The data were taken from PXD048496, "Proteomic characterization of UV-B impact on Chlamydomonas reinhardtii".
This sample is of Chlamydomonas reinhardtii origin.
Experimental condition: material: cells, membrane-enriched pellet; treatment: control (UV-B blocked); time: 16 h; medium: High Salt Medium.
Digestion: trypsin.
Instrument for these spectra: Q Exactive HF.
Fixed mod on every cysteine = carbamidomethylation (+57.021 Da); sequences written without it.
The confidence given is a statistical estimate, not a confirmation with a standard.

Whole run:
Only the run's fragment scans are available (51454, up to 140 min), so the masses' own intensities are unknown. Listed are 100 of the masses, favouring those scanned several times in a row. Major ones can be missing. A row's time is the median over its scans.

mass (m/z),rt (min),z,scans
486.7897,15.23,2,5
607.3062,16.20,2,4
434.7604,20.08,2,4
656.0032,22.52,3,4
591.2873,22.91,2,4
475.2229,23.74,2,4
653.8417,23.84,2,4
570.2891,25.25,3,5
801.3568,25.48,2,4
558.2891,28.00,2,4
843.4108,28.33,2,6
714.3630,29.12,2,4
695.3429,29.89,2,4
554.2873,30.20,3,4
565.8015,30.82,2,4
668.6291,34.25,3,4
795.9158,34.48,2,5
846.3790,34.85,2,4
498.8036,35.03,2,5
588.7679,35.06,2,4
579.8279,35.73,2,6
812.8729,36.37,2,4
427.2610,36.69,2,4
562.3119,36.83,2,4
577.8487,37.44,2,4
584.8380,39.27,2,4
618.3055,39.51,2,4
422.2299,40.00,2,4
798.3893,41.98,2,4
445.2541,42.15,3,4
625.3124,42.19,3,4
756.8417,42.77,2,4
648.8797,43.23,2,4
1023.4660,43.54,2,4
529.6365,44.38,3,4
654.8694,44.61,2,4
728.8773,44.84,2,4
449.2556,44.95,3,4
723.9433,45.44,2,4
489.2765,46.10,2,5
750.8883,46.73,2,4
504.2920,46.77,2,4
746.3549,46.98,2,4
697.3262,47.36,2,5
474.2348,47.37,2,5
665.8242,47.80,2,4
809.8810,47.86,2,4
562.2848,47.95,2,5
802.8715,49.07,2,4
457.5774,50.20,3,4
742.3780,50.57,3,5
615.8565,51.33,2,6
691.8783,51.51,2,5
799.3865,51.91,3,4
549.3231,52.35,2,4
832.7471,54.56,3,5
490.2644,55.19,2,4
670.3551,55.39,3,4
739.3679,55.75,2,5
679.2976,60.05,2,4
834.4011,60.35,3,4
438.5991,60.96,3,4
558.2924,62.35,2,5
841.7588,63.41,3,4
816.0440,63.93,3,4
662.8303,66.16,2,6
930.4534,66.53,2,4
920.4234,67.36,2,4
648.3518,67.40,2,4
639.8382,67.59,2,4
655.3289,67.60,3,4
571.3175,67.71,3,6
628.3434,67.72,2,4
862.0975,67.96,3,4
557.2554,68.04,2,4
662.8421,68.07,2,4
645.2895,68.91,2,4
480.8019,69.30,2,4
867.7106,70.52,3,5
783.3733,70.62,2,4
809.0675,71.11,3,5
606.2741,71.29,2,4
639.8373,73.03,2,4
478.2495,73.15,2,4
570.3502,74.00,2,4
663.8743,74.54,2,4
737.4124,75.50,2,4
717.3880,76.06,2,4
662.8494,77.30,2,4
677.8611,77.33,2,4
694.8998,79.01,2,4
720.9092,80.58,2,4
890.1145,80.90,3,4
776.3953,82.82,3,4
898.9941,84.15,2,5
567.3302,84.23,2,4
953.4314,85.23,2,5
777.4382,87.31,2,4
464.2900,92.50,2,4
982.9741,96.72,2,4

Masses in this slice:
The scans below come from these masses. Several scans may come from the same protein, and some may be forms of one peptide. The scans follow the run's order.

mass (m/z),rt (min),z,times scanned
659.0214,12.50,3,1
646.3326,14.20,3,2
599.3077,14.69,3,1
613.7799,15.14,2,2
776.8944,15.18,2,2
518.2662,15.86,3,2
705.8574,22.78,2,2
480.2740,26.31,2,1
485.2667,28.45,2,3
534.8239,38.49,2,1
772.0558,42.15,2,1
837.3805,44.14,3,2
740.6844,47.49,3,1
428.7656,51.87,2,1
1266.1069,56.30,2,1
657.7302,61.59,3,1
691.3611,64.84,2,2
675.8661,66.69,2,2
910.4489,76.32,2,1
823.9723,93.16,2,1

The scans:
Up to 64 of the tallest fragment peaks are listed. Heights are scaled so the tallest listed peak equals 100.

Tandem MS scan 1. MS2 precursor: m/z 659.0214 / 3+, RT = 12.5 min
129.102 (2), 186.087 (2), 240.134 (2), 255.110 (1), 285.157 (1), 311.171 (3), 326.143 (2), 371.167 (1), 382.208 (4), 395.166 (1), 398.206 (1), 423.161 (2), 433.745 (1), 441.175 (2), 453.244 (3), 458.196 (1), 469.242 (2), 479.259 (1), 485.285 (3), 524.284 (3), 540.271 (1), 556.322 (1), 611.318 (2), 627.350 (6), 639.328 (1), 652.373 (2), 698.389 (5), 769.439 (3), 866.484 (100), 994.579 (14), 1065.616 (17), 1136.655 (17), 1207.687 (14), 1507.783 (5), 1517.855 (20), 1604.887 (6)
Peptide candidates:
  GGANASPAAAAAAKPAAAAPAAAR (secure)
Protein: Brix domain-containing protein (CHLRE_02g095400v5, A0A2K3E1Y3)
Annotation: 186.09 [b3]; 240.13 [int PAA]; 285.16 [int AAAA]; 311.17 [int PAAA]; 371.17 [b5]; 382.21 [int PAAAA]; 433.75 [y10^2]; 441.18 [b6-NH3]; 453.24 [int PAAAAA]; 458.20 [b6]; 479.26 [int PAAAAP]; 485.29 [y5]; 556.32 [y6]; 639.33 [b16^2]; 698.39 [y8]; 769.44 [y9]; 866.48 [y10]; 994.58 [y11]; 1065.62 [y12]; 1136.66 [y13]; 1207.69 [y14]; 1517.86 [y18]; 1604.89 [y19]

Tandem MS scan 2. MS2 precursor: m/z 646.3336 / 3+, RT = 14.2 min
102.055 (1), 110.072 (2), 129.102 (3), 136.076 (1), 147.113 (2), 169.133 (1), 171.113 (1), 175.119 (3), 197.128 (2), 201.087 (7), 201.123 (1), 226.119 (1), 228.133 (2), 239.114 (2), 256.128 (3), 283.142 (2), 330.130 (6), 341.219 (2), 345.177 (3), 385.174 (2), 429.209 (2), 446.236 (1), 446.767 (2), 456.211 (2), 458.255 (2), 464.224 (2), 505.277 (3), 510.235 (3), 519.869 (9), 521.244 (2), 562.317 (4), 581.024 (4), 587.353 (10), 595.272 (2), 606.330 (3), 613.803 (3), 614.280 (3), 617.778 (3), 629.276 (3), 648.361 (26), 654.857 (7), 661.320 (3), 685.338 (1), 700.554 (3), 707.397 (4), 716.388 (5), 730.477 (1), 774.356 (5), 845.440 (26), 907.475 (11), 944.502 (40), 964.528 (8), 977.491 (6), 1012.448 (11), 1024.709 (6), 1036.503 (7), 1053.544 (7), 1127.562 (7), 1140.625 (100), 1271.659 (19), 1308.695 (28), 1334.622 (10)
Peptide candidates:
  AEEVAEPAPVVEEPASGKK (secure)
Protein: Srp40 C-terminal domain-containing protein (CHLRE_01g055400v5, A0A2K3E8B7)
Annotation: 102.06 [immonium E]; 129.10 [y1-H2O]; 147.11 [y1]; 169.13 [int PV-CO]; 171.11 [int VA]; 197.13 [int PV]; 201.09 [b2]; 256.13 [int PAS]; 330.13 [b3]; 385.17 [int EPAS]; 587.35 [y6]; 606.33 [y12^2]; 629.28 [b6]; 654.86 [y13^2]; 716.39 [y7]; 845.44 [y8]; 944.50 [y9]; 1140.63 [y11]; 1308.70 [y13]

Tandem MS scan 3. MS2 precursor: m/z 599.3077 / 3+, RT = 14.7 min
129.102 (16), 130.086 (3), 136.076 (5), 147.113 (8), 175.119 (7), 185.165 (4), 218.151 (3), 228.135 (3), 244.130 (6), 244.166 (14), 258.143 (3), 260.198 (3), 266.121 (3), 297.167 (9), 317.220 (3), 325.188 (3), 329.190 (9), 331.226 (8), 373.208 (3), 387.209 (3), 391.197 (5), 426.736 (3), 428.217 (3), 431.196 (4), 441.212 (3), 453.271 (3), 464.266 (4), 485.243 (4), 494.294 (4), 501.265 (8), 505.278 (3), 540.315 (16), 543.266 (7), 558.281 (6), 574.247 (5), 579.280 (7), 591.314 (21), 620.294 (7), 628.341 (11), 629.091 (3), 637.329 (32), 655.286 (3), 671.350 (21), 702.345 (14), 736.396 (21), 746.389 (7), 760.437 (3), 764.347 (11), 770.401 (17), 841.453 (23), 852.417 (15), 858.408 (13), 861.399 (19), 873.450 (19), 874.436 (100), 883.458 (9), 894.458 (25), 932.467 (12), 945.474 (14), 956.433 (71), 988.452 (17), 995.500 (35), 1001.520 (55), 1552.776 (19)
Peptide candidates:
  DKTNDKVTEEAAYAIK (secure)
Protein: Isocitrate dehydrogenase [NADP] (CHLRE_04g214500v5, A0A2K3DTT8)
Annotation: 129.10 [y1-H2O]; 130.09 [y1-NH3]; 136.08 [immonium Y]; 147.11 [y1]; 244.13 [b2]; 260.20 [y2]; 441.21 [b4-H2O]; 494.29 [y4]; 574.25 [b5]; 702.35 [b6]; 894.46 [y8]; 995.50 [y9]; 1552.78 [y14]

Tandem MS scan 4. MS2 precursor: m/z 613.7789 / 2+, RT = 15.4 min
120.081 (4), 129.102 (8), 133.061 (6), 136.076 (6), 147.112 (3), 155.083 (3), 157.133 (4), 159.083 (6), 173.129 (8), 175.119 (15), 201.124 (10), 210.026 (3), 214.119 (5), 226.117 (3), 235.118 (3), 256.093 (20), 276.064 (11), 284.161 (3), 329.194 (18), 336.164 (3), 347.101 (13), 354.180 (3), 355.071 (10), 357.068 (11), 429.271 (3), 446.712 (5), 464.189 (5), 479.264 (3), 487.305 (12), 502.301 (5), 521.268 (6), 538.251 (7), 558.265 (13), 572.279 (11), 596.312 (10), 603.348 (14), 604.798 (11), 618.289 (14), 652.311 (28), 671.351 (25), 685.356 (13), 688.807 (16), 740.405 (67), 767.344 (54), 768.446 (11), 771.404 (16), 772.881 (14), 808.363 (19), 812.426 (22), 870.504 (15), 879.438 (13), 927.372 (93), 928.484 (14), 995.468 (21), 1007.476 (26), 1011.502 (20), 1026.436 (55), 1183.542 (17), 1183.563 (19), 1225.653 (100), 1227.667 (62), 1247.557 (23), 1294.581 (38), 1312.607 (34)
Peptide candidates:
  SIVCDMSGTTR (secure)
Protein: GTPase Der (CHLRE_16g658450v5, A0A2K3CTD6)
Annotation: 173.13 [a2]; 175.12 [y1]; 201.12 [b2]; 464.19 [y8^2]; 521.27 [y5]; 652.31 [y6]; 767.34 [y7]; 927.37 [y8]; 1026.44 [y9]

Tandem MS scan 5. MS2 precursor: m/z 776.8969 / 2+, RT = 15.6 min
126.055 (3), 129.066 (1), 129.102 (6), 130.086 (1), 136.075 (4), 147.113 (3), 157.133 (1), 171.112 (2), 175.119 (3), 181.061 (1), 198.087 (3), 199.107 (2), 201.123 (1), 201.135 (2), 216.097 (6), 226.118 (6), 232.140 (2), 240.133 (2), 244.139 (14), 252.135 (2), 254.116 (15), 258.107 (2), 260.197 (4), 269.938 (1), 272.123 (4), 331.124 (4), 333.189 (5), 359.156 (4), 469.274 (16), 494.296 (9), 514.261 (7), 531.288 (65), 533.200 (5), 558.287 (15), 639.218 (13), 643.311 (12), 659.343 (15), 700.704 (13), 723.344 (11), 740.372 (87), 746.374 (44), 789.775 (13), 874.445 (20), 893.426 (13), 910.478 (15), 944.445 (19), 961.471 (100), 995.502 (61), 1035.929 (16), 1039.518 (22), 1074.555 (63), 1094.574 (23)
Compared with scan 3, this peptide measures about 243.12 Da lighter. Recurring here: that scan's y1, y2, y4 and y9. Shifted by that mass: that scan's b5 to 331.12 (b3 here).
Peptide candidates:
  TNDKVTEEAAYAIK (secure)
Protein: Isocitrate dehydrogenase [NADP] (CHLRE_04g214500v5, A0A2K3DTT8)
Annotation: 129.10 [y1-H2O]; 130.09 [y1-NH3]; 136.08 [immonium Y]; 147.11 [y1]; 198.09 [b2-H2O]; 216.10 [b2]; 260.20 [y2]; 331.12 [b3]; 494.30 [y4]; 558.29 [b5]; 995.50 [y9]; 1094.57 [y10]

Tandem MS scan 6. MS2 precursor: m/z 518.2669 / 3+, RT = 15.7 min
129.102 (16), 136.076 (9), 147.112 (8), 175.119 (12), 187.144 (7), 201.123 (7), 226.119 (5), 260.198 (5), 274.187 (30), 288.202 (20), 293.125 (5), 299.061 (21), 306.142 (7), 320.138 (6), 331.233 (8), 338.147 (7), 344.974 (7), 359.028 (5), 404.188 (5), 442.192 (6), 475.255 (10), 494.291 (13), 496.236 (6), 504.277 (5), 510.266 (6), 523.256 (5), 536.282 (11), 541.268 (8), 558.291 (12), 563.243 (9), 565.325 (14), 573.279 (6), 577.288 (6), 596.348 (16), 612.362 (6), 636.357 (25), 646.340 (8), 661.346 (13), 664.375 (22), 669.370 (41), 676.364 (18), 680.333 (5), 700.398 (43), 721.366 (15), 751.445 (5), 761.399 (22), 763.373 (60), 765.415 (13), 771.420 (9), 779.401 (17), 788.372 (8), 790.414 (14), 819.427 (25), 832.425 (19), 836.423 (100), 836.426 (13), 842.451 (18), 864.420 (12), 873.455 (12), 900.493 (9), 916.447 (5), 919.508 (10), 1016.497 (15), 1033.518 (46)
The same neutral mass as scan 5, in a different charge state and at about the same time. The peaks in common include scan 5's b5, y1, y2 and y4.
Peptide candidates:
  TNDKVTEEAAYAIK (probable)
Protein: Isocitrate dehydrogenase [NADP] (CHLRE_04g214500v5, A0A2K3DTT8)
Annotation: 129.10 [y1-H2O]; 136.08 [immonium Y]; 147.11 [y1]; 260.20 [y2]; 331.23 [y3]; 442.19 [b4-NH3]; 494.29 [y4]; 541.27 [b5-NH3]; 558.29 [b5]; 565.33 [y5]; 765.42 [y7]; 788.37 [b7]

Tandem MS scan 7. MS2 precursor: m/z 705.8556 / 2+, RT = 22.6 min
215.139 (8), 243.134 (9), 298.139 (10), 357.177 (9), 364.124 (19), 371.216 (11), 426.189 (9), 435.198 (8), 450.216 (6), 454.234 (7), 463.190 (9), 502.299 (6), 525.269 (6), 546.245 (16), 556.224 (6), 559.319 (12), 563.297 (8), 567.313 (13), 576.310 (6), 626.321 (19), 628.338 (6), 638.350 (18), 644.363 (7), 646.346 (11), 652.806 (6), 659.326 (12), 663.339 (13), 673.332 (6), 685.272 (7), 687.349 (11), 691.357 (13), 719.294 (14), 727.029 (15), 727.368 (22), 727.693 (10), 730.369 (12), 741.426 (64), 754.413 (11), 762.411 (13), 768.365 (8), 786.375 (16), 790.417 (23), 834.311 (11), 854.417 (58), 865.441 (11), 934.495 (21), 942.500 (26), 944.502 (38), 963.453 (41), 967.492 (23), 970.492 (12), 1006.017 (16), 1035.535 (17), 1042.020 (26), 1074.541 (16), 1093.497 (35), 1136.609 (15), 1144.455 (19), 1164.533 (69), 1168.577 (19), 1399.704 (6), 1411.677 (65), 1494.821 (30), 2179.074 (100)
Peptide candidates:
  IENSLYQIQM[Oxidation]R (probable)
Protein: Transmembrane 9 superfamily member (CHLRE_10g439850v5, A8IIL1)
Annotation: 215.14 [a2]; 243.13 [b2]; 357.18 [b3]; 450.22 [y3]; 563.30 [y4]; 691.36 [y5]; 790.42 [y6-CH4SO]; 854.42 [y6]; 1168.58 [y9]

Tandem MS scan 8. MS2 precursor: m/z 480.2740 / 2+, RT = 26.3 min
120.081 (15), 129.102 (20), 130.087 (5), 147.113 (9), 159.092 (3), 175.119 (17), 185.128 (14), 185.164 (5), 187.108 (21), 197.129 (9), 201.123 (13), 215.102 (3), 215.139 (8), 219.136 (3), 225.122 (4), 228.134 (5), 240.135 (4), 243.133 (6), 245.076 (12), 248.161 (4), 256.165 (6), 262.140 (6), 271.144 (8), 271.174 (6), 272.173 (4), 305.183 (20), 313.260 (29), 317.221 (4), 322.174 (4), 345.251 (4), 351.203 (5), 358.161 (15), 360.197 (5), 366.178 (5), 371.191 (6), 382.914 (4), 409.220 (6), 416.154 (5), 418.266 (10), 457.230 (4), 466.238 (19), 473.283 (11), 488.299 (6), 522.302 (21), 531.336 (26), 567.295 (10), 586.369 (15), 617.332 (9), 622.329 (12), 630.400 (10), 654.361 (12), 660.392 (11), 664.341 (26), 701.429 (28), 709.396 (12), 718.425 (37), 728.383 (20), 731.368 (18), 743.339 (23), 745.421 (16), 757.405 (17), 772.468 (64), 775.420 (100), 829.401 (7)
Peptide candidates:
  ALDELIGTK (secure)
Protein: RabGAP/TBC protein (CHLREDRAFT_195581, A0ABF7PHG5)
Annotation: 129.10 [y1-H2O]; 130.09 [y1-NH3]; 147.11 [y1]; 185.13 [b2]; 201.12 [y4-NH3^2]; 248.16 [y2]; 305.18 [y3]; 358.16 [int LDE]; 418.27 [y4]; 660.39 [y6]; 757.41 [y7-H2O]; 775.42 [y7]

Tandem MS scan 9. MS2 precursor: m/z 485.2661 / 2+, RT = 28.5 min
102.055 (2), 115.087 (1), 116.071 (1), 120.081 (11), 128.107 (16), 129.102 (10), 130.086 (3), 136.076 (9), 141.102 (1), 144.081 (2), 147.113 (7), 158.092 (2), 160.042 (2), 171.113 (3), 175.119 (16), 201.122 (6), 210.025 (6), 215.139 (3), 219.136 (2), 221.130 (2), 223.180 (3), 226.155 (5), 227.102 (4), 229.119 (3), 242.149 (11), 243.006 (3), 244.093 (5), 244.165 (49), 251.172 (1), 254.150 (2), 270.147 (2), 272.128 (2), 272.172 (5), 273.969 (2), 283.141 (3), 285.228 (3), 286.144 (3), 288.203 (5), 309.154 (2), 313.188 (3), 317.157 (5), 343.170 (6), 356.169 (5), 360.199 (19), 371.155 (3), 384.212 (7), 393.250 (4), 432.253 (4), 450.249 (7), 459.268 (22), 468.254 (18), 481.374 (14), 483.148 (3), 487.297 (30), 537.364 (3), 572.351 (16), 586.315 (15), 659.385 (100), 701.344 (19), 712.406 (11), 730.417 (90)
Peptide candidates: no confident match

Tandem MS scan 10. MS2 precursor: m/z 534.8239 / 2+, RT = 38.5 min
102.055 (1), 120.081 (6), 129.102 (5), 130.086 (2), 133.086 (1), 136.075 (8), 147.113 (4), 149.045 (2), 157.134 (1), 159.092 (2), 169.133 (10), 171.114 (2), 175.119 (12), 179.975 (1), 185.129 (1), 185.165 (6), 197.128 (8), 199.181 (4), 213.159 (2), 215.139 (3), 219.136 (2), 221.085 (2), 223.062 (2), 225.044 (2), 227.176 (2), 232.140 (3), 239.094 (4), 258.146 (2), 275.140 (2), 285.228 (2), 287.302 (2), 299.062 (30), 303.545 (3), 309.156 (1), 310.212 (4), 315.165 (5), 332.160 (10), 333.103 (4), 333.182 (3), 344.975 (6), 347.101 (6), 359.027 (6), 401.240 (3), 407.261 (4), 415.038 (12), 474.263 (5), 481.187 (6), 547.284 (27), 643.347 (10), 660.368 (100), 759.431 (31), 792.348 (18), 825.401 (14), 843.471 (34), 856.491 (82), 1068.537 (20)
Peptide candidates:
  VLPVISEVGR (secure)
Protein: Uncharacterized protein (CHLRE_16g685277v5, A8JA80)
Annotation: 102.06 [immonium E]; 169.13 [int PV-CO]; 175.12 [y1]; 185.17 [a2]; 197.13 [int PV]; 213.16 [b2]; 232.14 [y2]; 310.21 [b3]; 547.28 [y5]; 643.35 [y6-NH3]; 660.37 [y6]; 759.43 [y7]; 856.49 [y8]

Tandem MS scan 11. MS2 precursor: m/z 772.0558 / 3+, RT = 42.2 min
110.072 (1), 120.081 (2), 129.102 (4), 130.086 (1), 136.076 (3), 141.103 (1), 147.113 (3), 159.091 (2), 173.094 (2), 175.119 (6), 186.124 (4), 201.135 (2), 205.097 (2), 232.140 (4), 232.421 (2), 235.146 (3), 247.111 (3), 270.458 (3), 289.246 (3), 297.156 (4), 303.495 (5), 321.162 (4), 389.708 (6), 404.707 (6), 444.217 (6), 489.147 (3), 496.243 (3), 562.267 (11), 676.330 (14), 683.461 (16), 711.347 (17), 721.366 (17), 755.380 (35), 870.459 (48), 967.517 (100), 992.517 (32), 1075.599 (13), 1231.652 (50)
Peptide candidates:
  VM[Oxidation]PAPAQPVSEAQSAISFQPSR (uncertain)
Protein: Carbonic anhydrase (Cah6, Q6S7R9), if the peptide is right
Annotation: 120.08 [immonium F]; 175.12 [y1]; 247.11 [b2]; 711.35 [b7]; 721.37 [y6]; 992.52 [y9]

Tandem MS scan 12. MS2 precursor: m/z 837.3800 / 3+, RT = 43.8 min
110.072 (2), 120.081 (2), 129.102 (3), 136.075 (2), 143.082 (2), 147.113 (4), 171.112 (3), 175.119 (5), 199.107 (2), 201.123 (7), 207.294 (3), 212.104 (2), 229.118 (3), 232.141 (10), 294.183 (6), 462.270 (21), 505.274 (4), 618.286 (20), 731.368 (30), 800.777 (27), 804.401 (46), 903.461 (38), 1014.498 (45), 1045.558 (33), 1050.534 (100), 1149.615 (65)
Peptide candidates:
  DIETDSTHTFPDHPWLSSPDGR (probable)
Protein: RabGAP/TBC protein (CHLREDRAFT_195581, A0ABF7PHG5)
Annotation: 110.07 [immonium H]; 120.08 [immonium F]; 175.12 [y1]; 201.12 [a2]; 229.12 [b2]; 232.14 [y2]; 618.29 [y6]; 731.37 [y7]; 1014.50 [y9]

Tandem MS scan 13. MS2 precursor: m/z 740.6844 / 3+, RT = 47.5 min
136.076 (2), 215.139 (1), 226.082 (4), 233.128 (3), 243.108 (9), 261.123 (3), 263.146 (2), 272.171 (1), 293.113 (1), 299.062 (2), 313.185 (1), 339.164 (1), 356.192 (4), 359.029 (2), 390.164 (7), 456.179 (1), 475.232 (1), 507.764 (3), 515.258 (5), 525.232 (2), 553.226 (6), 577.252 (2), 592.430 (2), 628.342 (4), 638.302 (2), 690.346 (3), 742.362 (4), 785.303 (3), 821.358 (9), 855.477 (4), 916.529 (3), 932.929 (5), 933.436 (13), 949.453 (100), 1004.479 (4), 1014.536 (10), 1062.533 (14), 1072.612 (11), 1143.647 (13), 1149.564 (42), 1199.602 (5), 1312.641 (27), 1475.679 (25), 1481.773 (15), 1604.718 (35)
Peptide candidates:
  NQLPYEYYSLPYCRPEK (secure)
Protein: Transmembrane 9 superfamily member (CHLRE_10g439850v5, A8IIL1)
Annotation: 136.08 [immonium Y]; 226.08 [b2-NH3]; 233.13 [int PY-CO]; 243.11 [b2]; 261.12 [int PY]; 293.11 [int YE]; 339.16 [b3-NH3]; 356.19 [b3]; 390.16 [int PYE]; 456.18 [int YEY]; 475.23 [y7^2]; 553.23 [int PYEY]; 577.25 [int PYCR]; 932.93 [y14^2]; 949.45 [y7]; 1062.53 [y8]; 1149.56 [y9]; 1312.64 [y10]; 1475.68 [y11]; 1604.72 [y12]

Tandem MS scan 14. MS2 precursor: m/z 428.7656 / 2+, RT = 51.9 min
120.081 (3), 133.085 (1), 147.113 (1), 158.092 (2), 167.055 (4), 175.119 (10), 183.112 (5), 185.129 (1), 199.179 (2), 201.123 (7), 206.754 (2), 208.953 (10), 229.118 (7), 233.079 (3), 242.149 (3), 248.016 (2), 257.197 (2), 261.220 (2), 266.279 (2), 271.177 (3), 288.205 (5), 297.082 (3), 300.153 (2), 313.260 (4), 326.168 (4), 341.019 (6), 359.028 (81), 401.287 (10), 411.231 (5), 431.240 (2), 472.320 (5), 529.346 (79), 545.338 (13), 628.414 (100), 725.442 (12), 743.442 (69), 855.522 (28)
Peptide candidates:
  LDVGALLR (secure)
Protein: PUA domain-containing protein (CHLRE_16g649400v5, A0A2K3CSS2)
Annotation: 158.09 [y1-NH3]; 175.12 [y1]; 185.13 [int AL]; 201.12 [a2]; 229.12 [b2]; 242.15 [int GAL]; 271.18 [y2-NH3]; 288.21 [y2]; 401.29 [y3]; 472.32 [y4]; 529.35 [y5]; 628.41 [y6]; 743.44 [y7]

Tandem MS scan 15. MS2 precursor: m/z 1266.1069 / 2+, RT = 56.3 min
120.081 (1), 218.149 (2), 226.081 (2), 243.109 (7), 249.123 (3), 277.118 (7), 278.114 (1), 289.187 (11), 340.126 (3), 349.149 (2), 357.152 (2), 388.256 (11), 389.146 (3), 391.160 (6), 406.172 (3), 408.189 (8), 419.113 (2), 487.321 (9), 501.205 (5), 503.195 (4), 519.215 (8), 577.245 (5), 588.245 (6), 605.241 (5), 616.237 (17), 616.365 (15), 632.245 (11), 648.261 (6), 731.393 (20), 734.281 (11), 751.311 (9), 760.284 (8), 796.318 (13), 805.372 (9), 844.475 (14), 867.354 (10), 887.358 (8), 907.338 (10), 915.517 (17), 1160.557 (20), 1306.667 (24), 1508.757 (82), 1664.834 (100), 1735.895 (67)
Peptide candidates:
  FENQNYAGVTTNNYALDEVVAAK (secure)
Protein: Photosystem I reaction center subunit IV, chloroplastic (PSAE, P12352)
Annotation: 120.08 [immonium F]; 218.15 [y2]; 243.11 [int NQ]; 249.12 [a2]; 277.12 [b2]; 278.11 [int NY]; 289.19 [y3]; 349.15 [int NYA]; 357.15 [int NQN]; 388.26 [y4]; 391.16 [b3]; 406.17 [int QNY]; 487.32 [y5]; 501.21 [b4-H2O]; 519.22 [b4]; 616.24 [b5-NH3]; 616.37 [y6]; 731.39 [y7]; 796.32 [b6]; 844.48 [y8]; 867.35 [b7]; 915.52 [y9]; 1306.67 [y12]; 1508.76 [y14]; 1664.83 [y16]; 1735.90 [y17]

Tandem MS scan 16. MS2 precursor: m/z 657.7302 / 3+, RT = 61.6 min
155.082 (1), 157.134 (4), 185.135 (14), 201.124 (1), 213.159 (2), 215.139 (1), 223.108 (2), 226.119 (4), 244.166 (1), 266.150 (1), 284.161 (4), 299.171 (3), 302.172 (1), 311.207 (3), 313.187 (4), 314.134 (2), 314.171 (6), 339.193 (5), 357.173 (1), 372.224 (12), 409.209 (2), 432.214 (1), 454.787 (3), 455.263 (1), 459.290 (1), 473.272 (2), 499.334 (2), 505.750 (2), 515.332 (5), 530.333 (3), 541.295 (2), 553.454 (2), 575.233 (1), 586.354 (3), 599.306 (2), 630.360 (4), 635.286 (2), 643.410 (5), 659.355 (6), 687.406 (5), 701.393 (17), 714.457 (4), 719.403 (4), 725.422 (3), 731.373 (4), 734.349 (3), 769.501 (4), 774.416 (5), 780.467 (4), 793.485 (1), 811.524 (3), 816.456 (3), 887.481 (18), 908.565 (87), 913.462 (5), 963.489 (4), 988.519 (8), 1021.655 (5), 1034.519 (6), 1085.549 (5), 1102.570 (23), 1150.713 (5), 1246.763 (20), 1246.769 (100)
Peptide candidates:
  ALEVQALPGALPAQLVRPK (probable)
Protein: 6-phosphogluconolactonase (CHLRE_01g034400v5, A0A2K3E6Y0)
Annotation: 157.13 [a2]; 226.12 [int PGA]; 244.17 [y2]; 299.17 [int VQA]; 313.19 [int QAL]; 314.17 [b3]; 454.79 [y8^2]; 499.33 [y4]; 541.30 [b5]; 725.42 [b7]; 811.52 [y7]; 908.57 [y8]; 1021.66 [y9]; 1246.76 [y12]
Looks chimeric with: LSTIVPDTLAM[Oxidation]ETLTPGAK (3+), giving 201.12 [b2]; 302.17 [b3]; 372.22 [y4]; 473.27 [y5]; 586.35 [y6]; 687.41 [y7]; 963.49 [y9]; 1034.52 [y10]

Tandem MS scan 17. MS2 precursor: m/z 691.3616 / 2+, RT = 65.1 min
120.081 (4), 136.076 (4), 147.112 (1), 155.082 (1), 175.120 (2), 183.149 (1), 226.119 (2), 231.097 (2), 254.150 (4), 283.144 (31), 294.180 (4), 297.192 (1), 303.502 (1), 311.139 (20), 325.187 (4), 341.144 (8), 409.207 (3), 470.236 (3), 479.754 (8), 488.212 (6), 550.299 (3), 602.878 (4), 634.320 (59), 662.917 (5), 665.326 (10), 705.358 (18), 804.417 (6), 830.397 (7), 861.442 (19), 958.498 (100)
Peptide candidates:
  FYLPGVAPQDFK (secure)
Protein: Transmembrane 9 superfamily member (CHLRE_10g439850v5, A8IIL1)
Annotation: 120.08 [immonium F]; 136.08 [immonium Y]; 147.11 [y1]; 155.08 [int PG]; 226.12 [int PQ]; 254.15 [int PGV]; 283.14 [a2]; 294.18 [y2]; 311.14 [b2]; 325.19 [int PGVA]; 341.14 [int PQD]; 409.21 [y3]; 479.75 [y9^2]; 488.21 [int PQDF]; 550.30 [int PGVAPQ]; 634.32 [y5]; 705.36 [y6]; 804.42 [y7]; 861.44 [y8]; 958.50 [y9]

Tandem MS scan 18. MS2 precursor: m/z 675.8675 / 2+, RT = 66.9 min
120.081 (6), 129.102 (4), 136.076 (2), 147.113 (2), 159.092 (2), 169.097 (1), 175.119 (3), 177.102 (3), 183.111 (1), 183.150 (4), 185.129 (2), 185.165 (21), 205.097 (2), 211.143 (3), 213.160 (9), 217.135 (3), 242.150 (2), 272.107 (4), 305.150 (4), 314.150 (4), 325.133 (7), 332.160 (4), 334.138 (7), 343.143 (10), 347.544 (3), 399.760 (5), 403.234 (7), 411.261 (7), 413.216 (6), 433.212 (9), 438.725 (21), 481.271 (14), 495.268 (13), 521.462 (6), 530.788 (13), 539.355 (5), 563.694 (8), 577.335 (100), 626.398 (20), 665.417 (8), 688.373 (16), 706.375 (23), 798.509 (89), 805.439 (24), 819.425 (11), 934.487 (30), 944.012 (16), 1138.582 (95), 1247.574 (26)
Peptide candidates:
  IVGFEVEPFSVK (secure)
Protein: Transmembrane 9 superfamily member (CHLRE_10g439850v5, A8IIL1)
Annotation: 120.08 [immonium F]; 129.10 [y1-H2O]; 147.11 [y1]; 177.10 [int GF-CO]; 185.17 [a2]; 205.10 [int GF]; 213.16 [b2]; 314.15 [int PFS-H2O]; 332.16 [int PFS]; 334.14 [int GFE]; 577.34 [y5]; 688.37 [y6-H2O]; 706.38 [y6]; 805.44 [y7]; 934.49 [y8]; 1138.58 [y10]

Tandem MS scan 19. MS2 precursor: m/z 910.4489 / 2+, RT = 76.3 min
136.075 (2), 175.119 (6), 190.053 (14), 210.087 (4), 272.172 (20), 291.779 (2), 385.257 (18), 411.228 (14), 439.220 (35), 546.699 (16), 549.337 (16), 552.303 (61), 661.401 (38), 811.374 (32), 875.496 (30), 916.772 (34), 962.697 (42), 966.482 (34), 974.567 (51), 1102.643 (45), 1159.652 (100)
Peptide candidates:
  [Acetyl]-M[Oxidation]INDEGQVVDLYIPR (secure)
Protein: 40S ribosomal protein S21 (CHLRE_03g203450v5, A8IXG3)
Annotation: 136.08 [immonium Y]; 175.12 [y1]; 190.05 [b1]; 272.17 [y2]; 385.26 [y3]; 661.40 [y5]; 875.50 [y7]; 974.57 [y8]; 1102.64 [y9]; 1159.65 [y10]

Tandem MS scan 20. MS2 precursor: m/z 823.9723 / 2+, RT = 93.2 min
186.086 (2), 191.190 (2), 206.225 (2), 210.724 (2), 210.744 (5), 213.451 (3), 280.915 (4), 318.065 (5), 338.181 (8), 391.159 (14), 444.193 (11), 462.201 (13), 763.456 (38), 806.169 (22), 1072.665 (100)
Peptide candidates:
  [Acetyl]-SGFGALPVLPALHGIR (probable)
Protein: CSL protein (CSL, A0A1Z4F5T9)
Annotation: 391.16 [b4]; 444.19 [b5-H2O]; 462.20 [b5]; 763.46 [y7]; 1072.67 [y10]

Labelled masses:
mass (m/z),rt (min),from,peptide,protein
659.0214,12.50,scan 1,GGANASPAAAAAAKPAAAAPAAAR,Brix domain-containing protein (A0A2K3E1Y3)
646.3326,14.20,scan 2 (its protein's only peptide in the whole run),AEEVAEPAPVVEEPASGKK,Srp40 C-terminal domain-containing protein (A0A2K3E8B7) (rests on one peptide)
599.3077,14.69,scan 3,DKTNDKVTEEAAYAIK,Isocitrate dehydrogenase [NADP] (A0A2K3DTT8)
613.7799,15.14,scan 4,SIVCDMSGTTR,GTPase Der (A0A2K3CTD6)
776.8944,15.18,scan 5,TNDKVTEEAAYAIK,Isocitrate dehydrogenase [NADP] (A0A2K3DTT8)
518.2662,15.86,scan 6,TNDKVTEEAAYAIK,Isocitrate dehydrogenase [NADP] (A0A2K3DTT8)
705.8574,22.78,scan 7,IENSLYQIQM[Oxidation]R,Transmembrane 9 superfamily member (A8IIL1)
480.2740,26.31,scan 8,ALDELIGTK,RabGAP/TBC protein (A0ABF7PHG5)
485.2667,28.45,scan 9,no label,-
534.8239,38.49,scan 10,VLPVISEVGR,Uncharacterized protein (A8JA80)
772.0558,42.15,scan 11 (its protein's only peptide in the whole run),VM[Oxidation]PAPAQPVSEAQSAISFQPSR (uncertain),"Cah6, if the peptide is right (rests on one peptide)"
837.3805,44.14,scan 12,DIETDSTHTFPDHPWLSSPDGR,RabGAP/TBC protein (A0ABF7PHG5)
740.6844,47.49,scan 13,NQLPYEYYSLPYCRPEK,Transmembrane 9 superfamily member (A8IIL1)
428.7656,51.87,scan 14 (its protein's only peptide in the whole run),LDVGALLR,PUA domain-containing protein (A0A2K3CSS2) (rests on one peptide)
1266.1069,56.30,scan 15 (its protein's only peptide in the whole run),FENQNYAGVTTNNYALDEVVAAK,PSAE (rests on one peptide)
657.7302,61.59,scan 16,ALEVQALPGALPAQLVRPK,6-phosphogluconolactonase (A0A2K3E6Y0)
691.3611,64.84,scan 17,FYLPGVAPQDFK,Transmembrane 9 superfamily member (A8IIL1)
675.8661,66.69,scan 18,IVGFEVEPFSVK,Transmembrane 9 superfamily member (A8IIL1)
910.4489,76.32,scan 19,[Acetyl]-M[Oxidation]INDEGQVVDLYIPR,40S ribosomal protein S21 (A8IXG3)
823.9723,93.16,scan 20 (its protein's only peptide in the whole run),[Acetyl]-SGFGALPVLPALHGIR,CSL (rests on one peptide)

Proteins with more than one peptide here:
- Scans 3, 5 and 6: 2 peptides of Isocitrate dehydrogenase [NADP] (CHLRE_04g214500v5, A0A2K3DTT8). These scans cover residues 81-96 of its 443 residues.
- Scans 7, 13, 17 and 18: 4 peptides of Transmembrane 9 superfamily member (CHLRE_10g439850v5, A8IIL1). These scans cover residues 21-32, 49-65, 82-92 and 194-205 of its 639 residues.
- Scans 8 and 12: 2 peptides of RabGAP/TBC protein (CHLREDRAFT_195581, A0ABF7PHG5). These scans cover residues 106-127 and 198-206 of its 462 residues.